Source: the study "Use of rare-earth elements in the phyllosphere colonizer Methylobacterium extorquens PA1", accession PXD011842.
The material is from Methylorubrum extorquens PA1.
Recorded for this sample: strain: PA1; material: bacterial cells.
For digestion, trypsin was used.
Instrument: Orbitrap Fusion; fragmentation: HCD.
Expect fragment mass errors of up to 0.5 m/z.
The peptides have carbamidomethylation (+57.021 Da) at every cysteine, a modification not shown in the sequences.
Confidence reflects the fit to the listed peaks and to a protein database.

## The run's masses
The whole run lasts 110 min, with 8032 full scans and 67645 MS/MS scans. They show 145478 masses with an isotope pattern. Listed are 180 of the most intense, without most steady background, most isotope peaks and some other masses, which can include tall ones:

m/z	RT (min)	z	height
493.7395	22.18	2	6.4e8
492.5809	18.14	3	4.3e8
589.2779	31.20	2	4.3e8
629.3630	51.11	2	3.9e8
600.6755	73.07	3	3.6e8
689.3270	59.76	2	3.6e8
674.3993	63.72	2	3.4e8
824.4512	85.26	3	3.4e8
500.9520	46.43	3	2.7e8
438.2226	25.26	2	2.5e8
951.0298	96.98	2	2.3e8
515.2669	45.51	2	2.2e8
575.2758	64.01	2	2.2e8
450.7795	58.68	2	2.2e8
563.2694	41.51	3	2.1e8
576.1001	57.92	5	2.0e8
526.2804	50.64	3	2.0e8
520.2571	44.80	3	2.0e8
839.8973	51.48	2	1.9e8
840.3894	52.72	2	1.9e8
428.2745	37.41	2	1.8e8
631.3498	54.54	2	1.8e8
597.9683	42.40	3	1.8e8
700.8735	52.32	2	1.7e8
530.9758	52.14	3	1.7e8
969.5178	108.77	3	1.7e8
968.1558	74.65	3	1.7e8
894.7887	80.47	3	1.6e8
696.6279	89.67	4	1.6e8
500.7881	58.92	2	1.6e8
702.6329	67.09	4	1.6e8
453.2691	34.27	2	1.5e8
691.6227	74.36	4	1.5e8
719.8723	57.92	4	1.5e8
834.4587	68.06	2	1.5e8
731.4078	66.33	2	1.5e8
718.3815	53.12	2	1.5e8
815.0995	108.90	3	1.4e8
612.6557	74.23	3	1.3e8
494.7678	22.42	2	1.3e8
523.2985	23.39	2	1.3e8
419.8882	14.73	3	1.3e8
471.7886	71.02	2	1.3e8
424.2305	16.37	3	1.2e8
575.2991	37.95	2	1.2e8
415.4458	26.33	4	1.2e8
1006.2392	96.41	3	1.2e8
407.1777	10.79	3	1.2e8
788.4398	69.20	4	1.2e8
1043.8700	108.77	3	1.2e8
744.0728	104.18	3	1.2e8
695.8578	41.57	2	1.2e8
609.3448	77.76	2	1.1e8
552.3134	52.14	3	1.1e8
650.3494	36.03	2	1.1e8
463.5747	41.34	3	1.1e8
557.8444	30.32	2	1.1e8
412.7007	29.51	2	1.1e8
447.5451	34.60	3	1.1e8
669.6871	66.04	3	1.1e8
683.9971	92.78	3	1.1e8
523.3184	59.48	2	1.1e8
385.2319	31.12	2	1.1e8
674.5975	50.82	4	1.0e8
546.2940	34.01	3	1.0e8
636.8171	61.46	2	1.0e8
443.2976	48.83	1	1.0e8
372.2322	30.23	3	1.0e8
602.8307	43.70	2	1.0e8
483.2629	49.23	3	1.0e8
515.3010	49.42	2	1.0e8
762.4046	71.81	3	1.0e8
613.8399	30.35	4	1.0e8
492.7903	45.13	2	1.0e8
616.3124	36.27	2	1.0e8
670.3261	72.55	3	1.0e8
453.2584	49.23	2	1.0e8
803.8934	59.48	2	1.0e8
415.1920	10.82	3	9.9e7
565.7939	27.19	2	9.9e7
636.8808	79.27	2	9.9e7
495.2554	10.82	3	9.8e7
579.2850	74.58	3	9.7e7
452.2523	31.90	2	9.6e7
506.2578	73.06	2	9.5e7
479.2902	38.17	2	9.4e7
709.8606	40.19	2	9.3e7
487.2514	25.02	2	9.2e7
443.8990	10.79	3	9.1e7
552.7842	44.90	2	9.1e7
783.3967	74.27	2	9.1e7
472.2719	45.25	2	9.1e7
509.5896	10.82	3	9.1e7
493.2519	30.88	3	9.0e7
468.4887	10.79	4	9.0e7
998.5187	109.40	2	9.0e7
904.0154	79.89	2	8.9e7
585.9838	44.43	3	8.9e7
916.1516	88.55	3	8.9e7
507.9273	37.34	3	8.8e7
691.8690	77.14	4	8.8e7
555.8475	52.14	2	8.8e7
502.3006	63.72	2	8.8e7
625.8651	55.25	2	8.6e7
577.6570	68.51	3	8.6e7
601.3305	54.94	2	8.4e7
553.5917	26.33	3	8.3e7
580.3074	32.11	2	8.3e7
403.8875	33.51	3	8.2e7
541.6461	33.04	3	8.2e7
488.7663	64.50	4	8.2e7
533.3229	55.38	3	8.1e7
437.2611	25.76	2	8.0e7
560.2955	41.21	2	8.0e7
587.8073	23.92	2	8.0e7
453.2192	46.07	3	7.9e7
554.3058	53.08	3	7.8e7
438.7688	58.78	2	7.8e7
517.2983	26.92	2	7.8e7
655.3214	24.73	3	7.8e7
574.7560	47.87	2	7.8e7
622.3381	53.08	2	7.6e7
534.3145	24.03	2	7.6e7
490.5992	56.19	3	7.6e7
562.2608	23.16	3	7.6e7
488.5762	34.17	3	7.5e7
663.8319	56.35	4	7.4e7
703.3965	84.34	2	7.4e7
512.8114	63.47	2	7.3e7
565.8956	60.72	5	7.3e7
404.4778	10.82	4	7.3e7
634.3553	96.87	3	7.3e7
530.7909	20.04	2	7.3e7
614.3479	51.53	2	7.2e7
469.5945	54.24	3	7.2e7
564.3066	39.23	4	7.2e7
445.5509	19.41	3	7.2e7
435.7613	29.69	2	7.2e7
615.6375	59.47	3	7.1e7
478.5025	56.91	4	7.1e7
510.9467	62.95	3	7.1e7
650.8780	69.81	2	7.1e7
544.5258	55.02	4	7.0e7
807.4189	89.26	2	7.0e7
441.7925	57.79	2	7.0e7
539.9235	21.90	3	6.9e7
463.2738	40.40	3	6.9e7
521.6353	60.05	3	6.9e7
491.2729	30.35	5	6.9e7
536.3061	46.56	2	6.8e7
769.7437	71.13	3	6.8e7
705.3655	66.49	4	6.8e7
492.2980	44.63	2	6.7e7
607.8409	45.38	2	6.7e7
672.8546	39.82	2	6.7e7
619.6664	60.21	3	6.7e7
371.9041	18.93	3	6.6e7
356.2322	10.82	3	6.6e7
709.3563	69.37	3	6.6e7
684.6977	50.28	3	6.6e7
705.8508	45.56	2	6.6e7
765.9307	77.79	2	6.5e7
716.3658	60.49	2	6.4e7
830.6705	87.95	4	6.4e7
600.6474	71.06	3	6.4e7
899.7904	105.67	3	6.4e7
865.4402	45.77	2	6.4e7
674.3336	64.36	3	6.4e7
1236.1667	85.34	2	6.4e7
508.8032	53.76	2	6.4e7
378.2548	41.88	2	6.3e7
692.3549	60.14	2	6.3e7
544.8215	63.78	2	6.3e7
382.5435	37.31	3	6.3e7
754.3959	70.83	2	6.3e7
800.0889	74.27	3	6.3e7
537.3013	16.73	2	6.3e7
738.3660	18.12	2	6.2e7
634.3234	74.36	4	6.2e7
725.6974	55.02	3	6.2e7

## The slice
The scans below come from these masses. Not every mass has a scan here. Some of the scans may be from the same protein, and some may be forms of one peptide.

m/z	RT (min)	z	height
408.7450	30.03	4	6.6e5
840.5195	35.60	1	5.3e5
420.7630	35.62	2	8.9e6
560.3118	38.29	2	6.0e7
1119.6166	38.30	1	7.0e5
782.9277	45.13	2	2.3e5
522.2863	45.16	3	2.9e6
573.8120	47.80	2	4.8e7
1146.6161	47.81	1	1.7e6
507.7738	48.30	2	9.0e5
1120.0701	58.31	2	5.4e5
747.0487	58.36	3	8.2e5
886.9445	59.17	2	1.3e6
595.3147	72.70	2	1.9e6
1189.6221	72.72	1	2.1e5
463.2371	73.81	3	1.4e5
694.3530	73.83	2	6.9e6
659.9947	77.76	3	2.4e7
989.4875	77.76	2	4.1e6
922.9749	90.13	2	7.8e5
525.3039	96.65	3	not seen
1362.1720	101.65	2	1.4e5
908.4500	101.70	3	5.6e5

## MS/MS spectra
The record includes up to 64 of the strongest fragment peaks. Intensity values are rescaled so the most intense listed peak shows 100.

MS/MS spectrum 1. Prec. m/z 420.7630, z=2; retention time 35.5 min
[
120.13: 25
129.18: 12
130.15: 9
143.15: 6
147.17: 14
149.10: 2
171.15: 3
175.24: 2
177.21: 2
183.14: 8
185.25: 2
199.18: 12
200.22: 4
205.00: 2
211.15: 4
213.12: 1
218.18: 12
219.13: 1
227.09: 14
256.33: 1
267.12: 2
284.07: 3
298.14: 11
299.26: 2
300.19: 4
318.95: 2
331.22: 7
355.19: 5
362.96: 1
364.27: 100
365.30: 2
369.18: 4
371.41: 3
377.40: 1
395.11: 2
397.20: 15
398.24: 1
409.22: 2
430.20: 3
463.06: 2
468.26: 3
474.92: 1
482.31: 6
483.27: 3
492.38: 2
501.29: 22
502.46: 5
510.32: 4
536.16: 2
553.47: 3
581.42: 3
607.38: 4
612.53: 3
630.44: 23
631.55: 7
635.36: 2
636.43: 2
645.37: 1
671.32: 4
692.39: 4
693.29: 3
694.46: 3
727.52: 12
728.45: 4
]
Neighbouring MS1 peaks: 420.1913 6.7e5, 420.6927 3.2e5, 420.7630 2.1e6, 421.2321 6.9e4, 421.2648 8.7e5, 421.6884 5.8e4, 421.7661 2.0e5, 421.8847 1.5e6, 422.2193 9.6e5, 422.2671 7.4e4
Fragment assignments: 129.18 is y1-H2O, 147.17 is y1, 183.14 is a2, 211.15 is b2, 218.18 is y2, 331.22 is y3, 364.27 is y7++, 482.31 is a5, 492.38 is b5-H2O, 501.29 is y5, 502.46 is y5 M+1, 510.32 is b5, 630.44 is y6, 631.55 is y6 M+1, 694.46 is b7, 727.52 is y7, 728.45 is y7 M+1
ID: LPEAVIAK
Match confidence: 0.99
Not ruled out: none
Protein: Putative aliphatic sulfonates-binding protein (KEC54_01430, A0AAX3WFX3, Methylorubrum extorquens)

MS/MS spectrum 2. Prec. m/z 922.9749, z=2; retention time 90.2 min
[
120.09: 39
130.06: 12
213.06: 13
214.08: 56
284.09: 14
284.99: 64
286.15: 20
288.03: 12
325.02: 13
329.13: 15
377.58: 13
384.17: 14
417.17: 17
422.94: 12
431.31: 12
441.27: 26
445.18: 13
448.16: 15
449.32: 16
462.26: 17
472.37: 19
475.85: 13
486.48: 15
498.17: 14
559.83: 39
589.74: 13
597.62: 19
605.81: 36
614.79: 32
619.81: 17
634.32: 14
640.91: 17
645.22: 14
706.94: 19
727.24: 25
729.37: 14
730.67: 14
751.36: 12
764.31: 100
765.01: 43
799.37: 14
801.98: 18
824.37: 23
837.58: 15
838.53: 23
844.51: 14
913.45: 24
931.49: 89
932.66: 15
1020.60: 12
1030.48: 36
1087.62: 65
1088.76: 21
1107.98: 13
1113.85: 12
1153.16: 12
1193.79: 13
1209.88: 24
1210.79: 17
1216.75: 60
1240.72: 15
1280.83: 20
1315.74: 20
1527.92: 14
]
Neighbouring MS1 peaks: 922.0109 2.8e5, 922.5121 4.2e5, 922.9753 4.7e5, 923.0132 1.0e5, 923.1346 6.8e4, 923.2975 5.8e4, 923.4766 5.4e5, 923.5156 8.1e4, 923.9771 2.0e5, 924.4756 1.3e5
Fragment assignments: 120.09 is immonium F, 472.37 is y4, 729.37 is y7, 764.31 is y15++, 844.51 is y8, 931.49 is y9, 932.66 is y9 M+1, 1030.48 is y10, 1087.62 is y11, 1088.76 is y11 M+1, 1216.75 is y12, 1315.74 is y13, 1527.92 is y15
ID: LGFPDVEGVSDGAEALIR
Match confidence: 0.99
Not ruled out: none
Protein: Response regulator (BK022_16090, A0A1S1P436, Methylorubrum extorquens)

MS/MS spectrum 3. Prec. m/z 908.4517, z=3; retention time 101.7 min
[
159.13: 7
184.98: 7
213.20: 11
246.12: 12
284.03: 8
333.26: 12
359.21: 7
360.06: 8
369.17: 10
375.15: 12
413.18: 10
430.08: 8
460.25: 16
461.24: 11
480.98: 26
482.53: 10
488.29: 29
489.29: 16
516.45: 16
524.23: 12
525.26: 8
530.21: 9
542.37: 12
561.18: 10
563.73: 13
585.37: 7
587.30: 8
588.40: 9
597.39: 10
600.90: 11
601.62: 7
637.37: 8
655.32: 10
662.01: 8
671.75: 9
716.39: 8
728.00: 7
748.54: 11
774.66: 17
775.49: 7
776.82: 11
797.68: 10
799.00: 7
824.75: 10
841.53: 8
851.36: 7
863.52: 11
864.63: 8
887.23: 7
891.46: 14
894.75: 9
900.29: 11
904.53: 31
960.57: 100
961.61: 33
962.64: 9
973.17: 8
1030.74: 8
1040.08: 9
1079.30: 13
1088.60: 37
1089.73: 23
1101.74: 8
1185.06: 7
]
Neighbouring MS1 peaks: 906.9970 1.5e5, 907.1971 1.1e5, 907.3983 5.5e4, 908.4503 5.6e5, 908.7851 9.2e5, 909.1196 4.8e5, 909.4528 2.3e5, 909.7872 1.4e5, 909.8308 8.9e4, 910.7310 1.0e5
Fragment assignments: 246.12 is y2, 375.15 is y3, 480.98 is y8++ or b10++, 488.29 is y4, 516.45 is y9++, 601.62 is y5, 637.37 is b13++, 748.54 is y6, 774.66 is y14++, 841.53 is b9-H2O, 863.52 is y7, 960.57 is y8, 961.61 is y8 M+1, 1088.60 is y10, 1089.73 is y10 M+1
ID: GGATCLSVLTDTPSFQGAPDFLIEAR
Match confidence: 0.90
Not ruled out: none
Protein: Indole-3-glycerol phosphate synthase (trpC, B7KUW0, Methylorubrum extorquens)

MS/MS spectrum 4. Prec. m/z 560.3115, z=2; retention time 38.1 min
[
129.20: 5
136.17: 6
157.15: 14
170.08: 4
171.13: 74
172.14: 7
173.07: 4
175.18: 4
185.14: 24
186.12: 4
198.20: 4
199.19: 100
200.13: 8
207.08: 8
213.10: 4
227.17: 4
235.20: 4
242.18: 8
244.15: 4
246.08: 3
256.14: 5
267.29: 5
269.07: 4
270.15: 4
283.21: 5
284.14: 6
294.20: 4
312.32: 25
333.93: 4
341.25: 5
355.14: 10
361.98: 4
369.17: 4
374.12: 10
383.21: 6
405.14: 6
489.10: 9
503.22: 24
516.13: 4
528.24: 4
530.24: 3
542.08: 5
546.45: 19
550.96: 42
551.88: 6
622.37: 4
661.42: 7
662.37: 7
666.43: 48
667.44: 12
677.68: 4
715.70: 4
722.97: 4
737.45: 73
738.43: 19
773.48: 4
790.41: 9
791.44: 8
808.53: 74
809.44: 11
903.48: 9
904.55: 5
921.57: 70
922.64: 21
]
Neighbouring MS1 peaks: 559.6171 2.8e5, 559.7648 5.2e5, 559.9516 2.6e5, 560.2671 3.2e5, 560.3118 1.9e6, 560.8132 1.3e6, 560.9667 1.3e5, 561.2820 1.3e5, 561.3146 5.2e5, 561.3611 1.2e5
Fragment assignments: 136.17 is immonium Y, 157.15 is y1-H2O, 171.13 is a2, 175.18 is y1, 199.19 is b2, 294.20 is b3-H2O, 312.32 is b3, 503.22 is y4, 550.96 is parent-H2O++, 666.43 is y5, 667.44 is y5 M+1, 737.45 is y6, 738.43 is y6 M+1, 790.41 is y7-H2O, 808.53 is y7, 809.44 is y7 M+1, 903.48 is y8-H2O, 921.57 is y8, 922.64 is y8 M+1
ID: VVIAAYEQAR
Match confidence: 0.99
Not ruled out: none
Protein: Putative aliphatic sulfonates-binding protein (KEC54_01430, A0AAX3WFX3, Methylorubrum extorquens)

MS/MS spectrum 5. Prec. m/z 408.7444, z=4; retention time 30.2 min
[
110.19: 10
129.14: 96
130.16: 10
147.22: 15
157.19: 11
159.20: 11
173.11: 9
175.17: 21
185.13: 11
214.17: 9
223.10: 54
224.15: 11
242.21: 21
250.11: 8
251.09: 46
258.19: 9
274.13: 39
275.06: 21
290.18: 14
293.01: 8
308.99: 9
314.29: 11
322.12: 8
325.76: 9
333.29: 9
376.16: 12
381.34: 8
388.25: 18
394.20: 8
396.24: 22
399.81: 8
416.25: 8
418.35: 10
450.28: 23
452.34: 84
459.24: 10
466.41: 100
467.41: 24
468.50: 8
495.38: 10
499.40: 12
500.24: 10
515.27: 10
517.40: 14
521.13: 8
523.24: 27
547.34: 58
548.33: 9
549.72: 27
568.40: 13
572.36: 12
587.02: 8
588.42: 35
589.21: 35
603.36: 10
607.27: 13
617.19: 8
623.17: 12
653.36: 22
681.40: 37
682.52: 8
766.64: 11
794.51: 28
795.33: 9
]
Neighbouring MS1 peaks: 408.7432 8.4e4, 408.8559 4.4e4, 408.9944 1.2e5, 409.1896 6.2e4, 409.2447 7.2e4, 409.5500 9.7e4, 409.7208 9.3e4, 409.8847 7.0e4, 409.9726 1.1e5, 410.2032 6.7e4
Fragment assignments: 129.14 is y1-H2O, 147.22 is y1, 223.10 is a2, 251.09 is b2, 258.19 is y2-NH3, 325.76 is b6++, 388.25 is y3, 466.41 is b9++, 517.40 is y4, 588.42 is y5, 623.17 is b12++
ID: HIGEGRPALIAEIKK
Match confidence: 0.99
Not ruled out: none
Protein: Indole-3-glycerol phosphate synthase (trpC, B7KUW0, Methylorubrum extorquens)

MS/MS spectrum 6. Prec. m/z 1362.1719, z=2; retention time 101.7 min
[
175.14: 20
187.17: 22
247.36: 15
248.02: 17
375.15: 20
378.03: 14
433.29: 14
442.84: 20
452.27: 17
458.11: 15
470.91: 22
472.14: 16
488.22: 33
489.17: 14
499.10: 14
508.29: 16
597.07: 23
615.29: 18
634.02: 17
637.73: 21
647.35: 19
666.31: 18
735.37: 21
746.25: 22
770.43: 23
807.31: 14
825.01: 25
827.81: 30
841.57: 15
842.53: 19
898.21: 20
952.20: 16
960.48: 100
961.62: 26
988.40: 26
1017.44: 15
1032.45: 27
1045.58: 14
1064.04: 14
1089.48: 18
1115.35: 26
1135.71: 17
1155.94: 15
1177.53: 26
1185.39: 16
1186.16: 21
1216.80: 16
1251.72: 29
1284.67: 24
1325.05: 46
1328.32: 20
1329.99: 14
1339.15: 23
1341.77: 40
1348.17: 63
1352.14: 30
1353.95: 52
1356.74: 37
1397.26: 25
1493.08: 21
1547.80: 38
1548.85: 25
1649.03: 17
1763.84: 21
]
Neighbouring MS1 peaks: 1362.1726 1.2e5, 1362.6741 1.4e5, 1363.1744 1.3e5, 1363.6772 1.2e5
Fragment assignments: 175.14 is y1, 375.15 is y3, 488.22 is y4, 489.17 is y4 M+1, 647.35 is b7, 746.25 is b8, 825.01 is y15++, 960.48 is y8 or b10, 1353.95 is parent-NH3++, 1547.80 is y14, 1548.85 is y14 M+1, 1763.84 is y16 or b18
ID: GGATCLSVLTDTPSFQGAPDFLIEAR
Match confidence: 0.90
Not ruled out: none
Protein: Indole-3-glycerol phosphate synthase (trpC, B7KUW0, Methylorubrum extorquens)

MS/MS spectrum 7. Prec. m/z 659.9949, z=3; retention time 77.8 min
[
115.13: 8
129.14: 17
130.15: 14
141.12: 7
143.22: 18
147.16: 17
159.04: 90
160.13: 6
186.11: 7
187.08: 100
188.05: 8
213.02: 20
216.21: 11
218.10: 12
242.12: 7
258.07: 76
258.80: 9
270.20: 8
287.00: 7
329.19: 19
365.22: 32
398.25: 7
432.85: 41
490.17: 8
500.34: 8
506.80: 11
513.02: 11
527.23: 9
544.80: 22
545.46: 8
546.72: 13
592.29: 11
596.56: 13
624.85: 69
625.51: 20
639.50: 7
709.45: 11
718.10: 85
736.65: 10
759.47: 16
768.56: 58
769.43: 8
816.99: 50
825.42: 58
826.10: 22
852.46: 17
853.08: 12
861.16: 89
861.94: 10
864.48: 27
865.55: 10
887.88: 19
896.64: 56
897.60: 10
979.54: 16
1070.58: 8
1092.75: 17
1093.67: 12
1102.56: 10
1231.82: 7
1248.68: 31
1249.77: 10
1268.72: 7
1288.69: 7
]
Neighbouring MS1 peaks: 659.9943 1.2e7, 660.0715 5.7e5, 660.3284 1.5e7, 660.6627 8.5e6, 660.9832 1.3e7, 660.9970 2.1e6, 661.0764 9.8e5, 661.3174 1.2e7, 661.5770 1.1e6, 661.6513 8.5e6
Fragment assignments: 129.14 is y1-H2O, 147.16 is y1, 159.04 is immonium W, 187.08 is b2, 218.10 is y2, 258.07 is b3, 329.19 is b4, 365.22 is y3, 398.25 is y10+++, 432.85 is y7++, 490.17 is y8++, 500.34 is b10++, 513.02 is y13+++, 527.23 is b6-NH3, 546.72 is y9++, 596.56 is y10++, 624.85 is y11++, 718.10 is y12++, 768.56 is y13++, 825.42 is y14++, 861.16 is y15++, 864.48 is y7, 865.55 is y7 M+1, 896.64 is y16++, 979.54 is y8, 1248.68 is y11, 1249.77 is y11 M+1
ID: DAAANTWGVLDVREDFAK
Match confidence: 0.99
Not ruled out: none
Protein: Putative aliphatic sulfonates-binding protein (KEC54_01430, A0AAX3WFX3, Methylorubrum extorquens)

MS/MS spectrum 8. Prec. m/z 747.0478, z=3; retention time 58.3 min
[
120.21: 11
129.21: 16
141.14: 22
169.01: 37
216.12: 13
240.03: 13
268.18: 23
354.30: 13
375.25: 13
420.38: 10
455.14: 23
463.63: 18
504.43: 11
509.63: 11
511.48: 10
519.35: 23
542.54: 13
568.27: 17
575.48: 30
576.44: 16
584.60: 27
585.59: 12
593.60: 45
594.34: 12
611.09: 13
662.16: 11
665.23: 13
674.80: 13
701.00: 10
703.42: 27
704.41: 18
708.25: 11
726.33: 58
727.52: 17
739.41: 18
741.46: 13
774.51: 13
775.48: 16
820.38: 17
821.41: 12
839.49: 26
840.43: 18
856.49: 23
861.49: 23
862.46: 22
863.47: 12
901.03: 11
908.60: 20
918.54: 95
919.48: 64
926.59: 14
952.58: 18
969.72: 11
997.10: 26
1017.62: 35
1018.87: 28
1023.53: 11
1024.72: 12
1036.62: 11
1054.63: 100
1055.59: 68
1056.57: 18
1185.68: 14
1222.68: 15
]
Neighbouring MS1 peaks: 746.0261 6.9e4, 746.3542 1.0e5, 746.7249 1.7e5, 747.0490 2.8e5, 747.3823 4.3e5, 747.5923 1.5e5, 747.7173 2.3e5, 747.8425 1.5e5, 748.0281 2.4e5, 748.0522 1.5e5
Fragment assignments: 354.30 is b3, 375.25 is y3, 420.38 is b7++, 504.43 is y4, 509.63 is y10++, 575.48 is y5, 593.60 is y12++, 594.34 is b5-NH3, 701.00 is y14++, 703.42 is y6, 726.33 is b6, 727.52 is b6 M+1, 774.51 is y7, 839.49 is b7, 840.43 is b7 M+1, 861.49 is y8, 908.60 is b8-H2O, 918.54 is y9, 919.48 is y9 M+1, 926.59 is b8, 1017.62 is y10, 1036.62 is b9-H2O, 1054.63 is b9, 1055.59 is b9 M+1, 1185.68 is y12, 1222.68 is b11
ID: [Gln->pyro-Glu]-QIERTDLSQPAVGSAQAESIR
Match confidence: 0.99
Not ruled out: none
Protein: Putative aliphatic sulfonates-binding protein (KEC54_01430, A0AAX3WFX3, Methylorubrum extorquens)

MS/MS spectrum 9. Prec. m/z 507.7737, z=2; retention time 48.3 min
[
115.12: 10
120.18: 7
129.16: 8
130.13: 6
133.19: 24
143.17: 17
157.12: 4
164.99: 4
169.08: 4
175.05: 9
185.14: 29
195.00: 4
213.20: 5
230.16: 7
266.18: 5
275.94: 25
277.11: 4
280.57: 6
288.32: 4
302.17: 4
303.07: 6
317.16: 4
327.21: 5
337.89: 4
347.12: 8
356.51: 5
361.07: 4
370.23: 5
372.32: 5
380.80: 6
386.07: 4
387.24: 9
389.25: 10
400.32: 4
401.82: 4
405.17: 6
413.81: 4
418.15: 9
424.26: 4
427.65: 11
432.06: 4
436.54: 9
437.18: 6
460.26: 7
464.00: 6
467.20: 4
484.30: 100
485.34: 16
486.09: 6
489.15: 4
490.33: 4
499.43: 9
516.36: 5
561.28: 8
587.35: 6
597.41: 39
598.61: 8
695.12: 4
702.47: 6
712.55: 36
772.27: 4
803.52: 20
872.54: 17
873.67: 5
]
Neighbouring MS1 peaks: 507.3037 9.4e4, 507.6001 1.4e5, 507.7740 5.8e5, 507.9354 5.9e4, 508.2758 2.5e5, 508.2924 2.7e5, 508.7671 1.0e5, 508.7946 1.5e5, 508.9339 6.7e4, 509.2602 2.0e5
Fragment assignments: 115.12 is a2, 143.17 is b2, 157.12 is y1-H2O, 175.05 is y1, 288.32 is y2, 303.07 is b3, 370.23 is y3-NH3, 387.24 is y3, 418.15 is b4, 484.30 is y4, 485.34 is y4 M+1, 597.41 is y5, 712.55 is y6, 872.54 is y7, 873.67 is y7 M+1
ID: AACDLPVLR
Match confidence: 0.99
Not ruled out: none
Protein: Indole-3-glycerol phosphate synthase (trpC, B7KUW0, Methylorubrum extorquens)

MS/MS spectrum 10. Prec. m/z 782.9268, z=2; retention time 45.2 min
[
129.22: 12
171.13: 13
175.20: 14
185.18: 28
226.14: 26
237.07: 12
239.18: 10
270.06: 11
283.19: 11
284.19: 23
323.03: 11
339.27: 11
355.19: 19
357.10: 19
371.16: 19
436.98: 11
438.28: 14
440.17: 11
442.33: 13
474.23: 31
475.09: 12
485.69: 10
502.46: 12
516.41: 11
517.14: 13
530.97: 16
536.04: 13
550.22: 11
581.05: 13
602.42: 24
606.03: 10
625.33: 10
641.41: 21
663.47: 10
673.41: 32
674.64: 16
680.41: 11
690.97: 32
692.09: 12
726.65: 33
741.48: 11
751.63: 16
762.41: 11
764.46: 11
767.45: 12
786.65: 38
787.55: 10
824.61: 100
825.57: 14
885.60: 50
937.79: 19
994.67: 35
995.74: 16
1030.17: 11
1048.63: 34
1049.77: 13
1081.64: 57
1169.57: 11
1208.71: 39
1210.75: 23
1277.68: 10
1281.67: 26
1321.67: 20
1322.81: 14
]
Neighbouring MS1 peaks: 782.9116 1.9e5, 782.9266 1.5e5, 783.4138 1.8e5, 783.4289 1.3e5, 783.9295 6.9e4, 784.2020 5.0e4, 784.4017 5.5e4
Fragment assignments: 175.20 is y1, 185.18 is b2, 284.19 is b3, 355.19 is b4, 502.46 is y4, 606.03 is y12++, 641.41 is y13++, 690.97 is y14++, 726.65 is y15++, 741.48 is b8, 767.45 is y7, 824.61 is y8, 825.57 is y8 M+1, 937.79 is y9, 994.67 is y10, 995.74 is y10 M+1, 1081.64 is y11, 1210.75 is y12, 1277.68 is b14, 1281.67 is y13
ID: IAVAESGIGGHADVLR
Match confidence: 0.99
Not ruled out: none
Protein: Indole-3-glycerol phosphate synthase (trpC, B7KUW0, Methylorubrum extorquens)

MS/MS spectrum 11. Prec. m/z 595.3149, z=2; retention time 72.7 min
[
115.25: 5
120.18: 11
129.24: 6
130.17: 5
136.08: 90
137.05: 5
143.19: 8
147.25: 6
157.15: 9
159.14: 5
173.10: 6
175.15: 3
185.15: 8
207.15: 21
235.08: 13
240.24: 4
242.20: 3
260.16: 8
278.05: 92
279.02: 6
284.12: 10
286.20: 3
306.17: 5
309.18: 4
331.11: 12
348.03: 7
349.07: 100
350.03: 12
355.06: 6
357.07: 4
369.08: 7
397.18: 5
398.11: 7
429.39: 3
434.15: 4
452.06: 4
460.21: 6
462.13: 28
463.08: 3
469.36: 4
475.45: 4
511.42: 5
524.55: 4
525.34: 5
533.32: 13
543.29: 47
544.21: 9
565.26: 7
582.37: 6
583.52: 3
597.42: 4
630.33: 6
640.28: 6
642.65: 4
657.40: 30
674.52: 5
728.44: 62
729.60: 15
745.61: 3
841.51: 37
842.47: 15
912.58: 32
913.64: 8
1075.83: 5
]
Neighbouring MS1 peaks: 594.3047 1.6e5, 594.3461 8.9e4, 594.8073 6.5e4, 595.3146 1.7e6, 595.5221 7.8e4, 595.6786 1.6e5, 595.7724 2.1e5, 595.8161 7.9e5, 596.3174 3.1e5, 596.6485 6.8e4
Fragment assignments: 136.08 is immonium Y, 147.25 is y1, 242.20 is y2-H2O, 260.16 is y2 or b2-H2O, 278.05 is b2, 331.11 is y3 or b3-H2O, 349.07 is b3, 350.03 is b3 M+1, 434.15 is a4, 462.13 is b4, 463.08 is b4 M+1, 525.34 is y5-H2O, 533.32 is b5, 543.29 is y5, 544.21 is y5 M+1, 630.33 is b6-NH3, 640.28 is y6-NH3, 657.40 is y6, 728.44 is y7, 729.60 is y7 M+1, 841.51 is y8, 842.47 is y8 M+1, 912.58 is y9, 913.64 is y9 M+1
ID: [Carbamyl]-AYALANPDALK
Match confidence: 0.90
Not ruled out: none
Protein: Putative aliphatic sulfonates-binding protein (KEC54_01430, A0AAX3WFX3, Methylorubrum extorquens)

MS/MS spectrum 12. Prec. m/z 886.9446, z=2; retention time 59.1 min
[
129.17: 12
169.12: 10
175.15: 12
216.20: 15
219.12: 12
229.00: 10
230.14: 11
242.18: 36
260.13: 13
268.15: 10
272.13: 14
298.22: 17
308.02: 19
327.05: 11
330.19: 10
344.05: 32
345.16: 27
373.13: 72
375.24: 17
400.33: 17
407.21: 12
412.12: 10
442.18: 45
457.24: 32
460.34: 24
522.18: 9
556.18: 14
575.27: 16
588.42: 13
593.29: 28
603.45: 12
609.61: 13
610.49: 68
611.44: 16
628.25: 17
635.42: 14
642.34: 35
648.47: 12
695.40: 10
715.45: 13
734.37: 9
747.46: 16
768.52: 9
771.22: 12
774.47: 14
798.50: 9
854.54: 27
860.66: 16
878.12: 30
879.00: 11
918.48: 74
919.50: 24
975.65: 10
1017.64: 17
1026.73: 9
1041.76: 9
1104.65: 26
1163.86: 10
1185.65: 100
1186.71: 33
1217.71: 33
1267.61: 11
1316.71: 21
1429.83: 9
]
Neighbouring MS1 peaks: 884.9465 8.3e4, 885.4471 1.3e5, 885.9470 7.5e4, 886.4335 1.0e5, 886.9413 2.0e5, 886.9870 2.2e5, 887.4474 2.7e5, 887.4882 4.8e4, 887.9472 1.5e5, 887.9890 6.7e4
Relative to scan 8, the neutral mass is about 466.25 Da lighter. Shared peaks include scan 8's y3, y5, y7, y9, y10, y12 and y12++. Shifted by that mass: scan 8's b6 to 260.13 (b2 here), b7 to 373.13 (b3 here), b9 to 588.42 (b5 here).
Fragment assignments: 175.15 is y1, 242.18 is b2-H2O, 260.13 is b2, 373.13 is b3, 375.24 is y3, 442.18 is b4-H2O, 575.27 is y5, 588.42 is b5, 593.29 is y12++, 774.47 is y7, 878.12 is parent-H2O++, 918.48 is y9, 919.50 is y9 M+1, 1017.64 is y10, 1185.65 is y12, 1186.71 is y12 M+1
ID: [Carbamyl]-TDLSQPAVGSAQAESIR
Match confidence: 0.90
Not ruled out: none
Protein: Putative aliphatic sulfonates-binding protein (KEC54_01430, A0AAX3WFX3, Methylorubrum extorquens)

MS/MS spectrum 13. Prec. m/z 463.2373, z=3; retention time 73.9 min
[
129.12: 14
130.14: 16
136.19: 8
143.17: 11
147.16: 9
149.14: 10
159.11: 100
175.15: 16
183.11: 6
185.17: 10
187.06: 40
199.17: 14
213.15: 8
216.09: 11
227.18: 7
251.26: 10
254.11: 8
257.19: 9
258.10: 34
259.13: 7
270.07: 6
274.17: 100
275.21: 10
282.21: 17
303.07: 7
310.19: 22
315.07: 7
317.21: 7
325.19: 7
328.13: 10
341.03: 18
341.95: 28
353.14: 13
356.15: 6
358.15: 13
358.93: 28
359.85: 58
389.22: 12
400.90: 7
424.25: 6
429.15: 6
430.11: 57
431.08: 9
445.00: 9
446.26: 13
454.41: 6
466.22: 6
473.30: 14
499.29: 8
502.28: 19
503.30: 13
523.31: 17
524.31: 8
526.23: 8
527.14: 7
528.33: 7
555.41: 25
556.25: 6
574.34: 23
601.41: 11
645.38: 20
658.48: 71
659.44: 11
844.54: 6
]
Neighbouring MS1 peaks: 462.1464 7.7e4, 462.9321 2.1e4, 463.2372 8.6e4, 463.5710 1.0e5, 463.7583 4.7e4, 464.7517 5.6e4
Relative to scan 7, this peptide measures about 590.27 Da lighter. The peaks in common include that scan's b2 and b3. Moved by the same mass, divided by the ion's charge: that scan's y7 to 274.17 (y2 here), y8 to 389.22 (y3 here), y11 to 658.48 (y6 here), y13++ to 473.30 (y8++ here).
Fragment assignments: 159.11 is immonium W, 175.15 is y1, 187.06 is b2, 257.19 is y2-NH3, 258.10 is b3, 274.17 is y2, 389.22 is y3, 473.30 is y8++, 502.28 is y4, 526.23 is b6-H2O, 601.41 is y5, 658.48 is y6, 659.44 is y6 M+1, 844.54 is y7
ID: DAAANTWGVLDVR
Match confidence: 0.99
Not ruled out: none
Protein: Putative aliphatic sulfonates-binding protein (KEC54_01430, A0AAX3WFX3, Methylorubrum extorquens)

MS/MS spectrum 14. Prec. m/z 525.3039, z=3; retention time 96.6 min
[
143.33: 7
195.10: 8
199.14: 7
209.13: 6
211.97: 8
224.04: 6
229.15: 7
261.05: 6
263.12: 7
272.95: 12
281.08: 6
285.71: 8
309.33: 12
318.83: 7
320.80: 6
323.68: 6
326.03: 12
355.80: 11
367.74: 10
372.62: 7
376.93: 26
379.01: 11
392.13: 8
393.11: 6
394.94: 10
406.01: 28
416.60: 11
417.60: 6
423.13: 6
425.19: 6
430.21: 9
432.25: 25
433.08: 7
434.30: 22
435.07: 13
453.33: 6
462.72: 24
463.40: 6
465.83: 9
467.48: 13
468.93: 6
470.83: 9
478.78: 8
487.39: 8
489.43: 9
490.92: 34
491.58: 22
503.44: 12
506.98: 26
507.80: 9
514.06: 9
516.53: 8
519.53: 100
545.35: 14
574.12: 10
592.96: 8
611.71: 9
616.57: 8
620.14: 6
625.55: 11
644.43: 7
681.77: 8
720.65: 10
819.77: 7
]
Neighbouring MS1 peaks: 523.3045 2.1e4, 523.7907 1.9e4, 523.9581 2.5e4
Fragment assignments: 432.25 is y4, 433.08 is y4 M+1, 470.83 is b9-H2O++, 519.53 is parent-H2O+++, 545.35 is y5, 616.57 is y6
ID: TLADLAPYLALGVTR
Match confidence: 0.90
Not ruled out: none
Protein: Glycosyltransferase family 4 protein (KEC54_10495, A0AAX3WN54, Methylorubrum extorquens)

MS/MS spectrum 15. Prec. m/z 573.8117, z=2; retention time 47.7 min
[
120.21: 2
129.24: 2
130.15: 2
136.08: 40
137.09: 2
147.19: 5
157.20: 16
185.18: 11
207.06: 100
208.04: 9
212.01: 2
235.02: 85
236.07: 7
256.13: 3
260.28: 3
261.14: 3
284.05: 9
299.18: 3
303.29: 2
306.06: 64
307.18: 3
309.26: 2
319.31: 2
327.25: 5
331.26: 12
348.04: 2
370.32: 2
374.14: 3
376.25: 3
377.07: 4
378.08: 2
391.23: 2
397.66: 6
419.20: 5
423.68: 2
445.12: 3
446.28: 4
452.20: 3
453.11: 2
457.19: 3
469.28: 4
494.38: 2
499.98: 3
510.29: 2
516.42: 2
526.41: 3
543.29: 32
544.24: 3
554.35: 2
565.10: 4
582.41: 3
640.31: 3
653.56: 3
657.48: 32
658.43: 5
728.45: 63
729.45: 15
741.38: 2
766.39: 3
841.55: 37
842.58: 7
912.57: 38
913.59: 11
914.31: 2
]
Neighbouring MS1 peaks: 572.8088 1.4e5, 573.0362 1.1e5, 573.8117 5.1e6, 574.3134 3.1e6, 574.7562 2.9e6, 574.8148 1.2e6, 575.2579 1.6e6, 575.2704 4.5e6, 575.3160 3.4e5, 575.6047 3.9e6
Relative to scan 11, this peptide measures about 43.01 Da lighter. Shared peaks include that scan's y1, y5, y6, y7, y8 and y9. Moved by the same mass: that scan's b2 to 235.02, b3 to 306.06, b4 to 419.20.
Fragment assignments: 136.08 is immonium Y, 147.19 is y1, 207.06 is a2, 235.02 is b2, 260.28 is y2, 306.06 is b3, 331.26 is y3, 391.23 is a4, 419.20 is b4, 446.28 is y4, 526.41 is y5-NH3, 543.29 is y5, 544.24 is y5 M+1, 640.31 is y6-NH3, 657.48 is y6, 658.43 is y6 M+1, 728.45 is y7, 729.45 is y7 M+1, 841.55 is y8, 842.58 is y8 M+1, 912.57 is y9, 913.59 is y9 M+1
ID: AYALANPDALK
Match confidence: 0.99
Not ruled out: none
Protein: Putative aliphatic sulfonates-binding protein (KEC54_01430, A0AAX3WFX3, Methylorubrum extorquens)

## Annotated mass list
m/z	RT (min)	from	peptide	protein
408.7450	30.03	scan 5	HIGEGRPALIAEIKK	trpC
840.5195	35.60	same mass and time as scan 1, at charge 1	LPEAVIAK	Putative aliphatic sulfonates-binding protein (A0AAX3WFX3)
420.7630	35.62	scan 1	LPEAVIAK	Putative aliphatic sulfonates-binding protein (A0AAX3WFX3)
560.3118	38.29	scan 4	VVIAAYEQAR	Putative aliphatic sulfonates-binding protein (A0AAX3WFX3)
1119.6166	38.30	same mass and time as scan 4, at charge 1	VVIAAYEQAR	Putative aliphatic sulfonates-binding protein (A0AAX3WFX3)
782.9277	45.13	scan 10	IAVAESGIGGHADVLR	trpC
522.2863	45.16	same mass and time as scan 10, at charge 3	IAVAESGIGGHADVLR	trpC
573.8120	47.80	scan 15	AYALANPDALK	Putative aliphatic sulfonates-binding protein (A0AAX3WFX3)
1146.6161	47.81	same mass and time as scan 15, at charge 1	AYALANPDALK	Putative aliphatic sulfonates-binding protein (A0AAX3WFX3)
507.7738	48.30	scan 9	AACDLPVLR	trpC
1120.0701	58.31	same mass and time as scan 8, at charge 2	[Gln->pyro-Glu]-QIERTDLSQPAVGSAQAESIR	Putative aliphatic sulfonates-binding protein (A0AAX3WFX3)
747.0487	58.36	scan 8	[Gln->pyro-Glu]-QIERTDLSQPAVGSAQAESIR	Putative aliphatic sulfonates-binding protein (A0AAX3WFX3)
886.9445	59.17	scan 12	[Carbamyl]-TDLSQPAVGSAQAESIR	Putative aliphatic sulfonates-binding protein (A0AAX3WFX3)
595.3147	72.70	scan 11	[Carbamyl]-AYALANPDALK	Putative aliphatic sulfonates-binding protein (A0AAX3WFX3)
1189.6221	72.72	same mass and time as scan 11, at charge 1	[Carbamyl]-AYALANPDALK	Putative aliphatic sulfonates-binding protein (A0AAX3WFX3)
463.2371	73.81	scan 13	DAAANTWGVLDVR	Putative aliphatic sulfonates-binding protein (A0AAX3WFX3)
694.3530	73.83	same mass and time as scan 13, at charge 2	DAAANTWGVLDVR	Putative aliphatic sulfonates-binding protein (A0AAX3WFX3)
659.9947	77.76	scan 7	DAAANTWGVLDVREDFAK	Putative aliphatic sulfonates-binding protein (A0AAX3WFX3)
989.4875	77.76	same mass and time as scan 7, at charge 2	DAAANTWGVLDVREDFAK	Putative aliphatic sulfonates-binding protein (A0AAX3WFX3)
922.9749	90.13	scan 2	LGFPDVEGVSDGAEALIR	Response regulator (A0A1S1P436)
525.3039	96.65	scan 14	TLADLAPYLALGVTR	Glycosyltransferase family 4 protein (A0AAX3WN54)
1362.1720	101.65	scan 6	GGATCLSVLTDTPSFQGAPDFLIEAR	trpC
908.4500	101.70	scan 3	GGATCLSVLTDTPSFQGAPDFLIEAR	trpC

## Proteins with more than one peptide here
- Scans 1, 4, 7, 8, 11, 12, 13 and 15: 7 peptides of Putative aliphatic sulfonates-binding protein (KEC54_01430, A0AAX3WFX3, Methylorubrum extorquens). These scans cover residues 206-223, 231-251 and 260-288 of its 324 residues.
- Scans 3, 5, 6, 9 and 10: 4 peptides of Indole-3-glycerol phosphate synthase (trpC, B7KUW0, Methylorubrum extorquens). These scans cover residues 66-80, 104-138 and 235-250 of its 285 residues.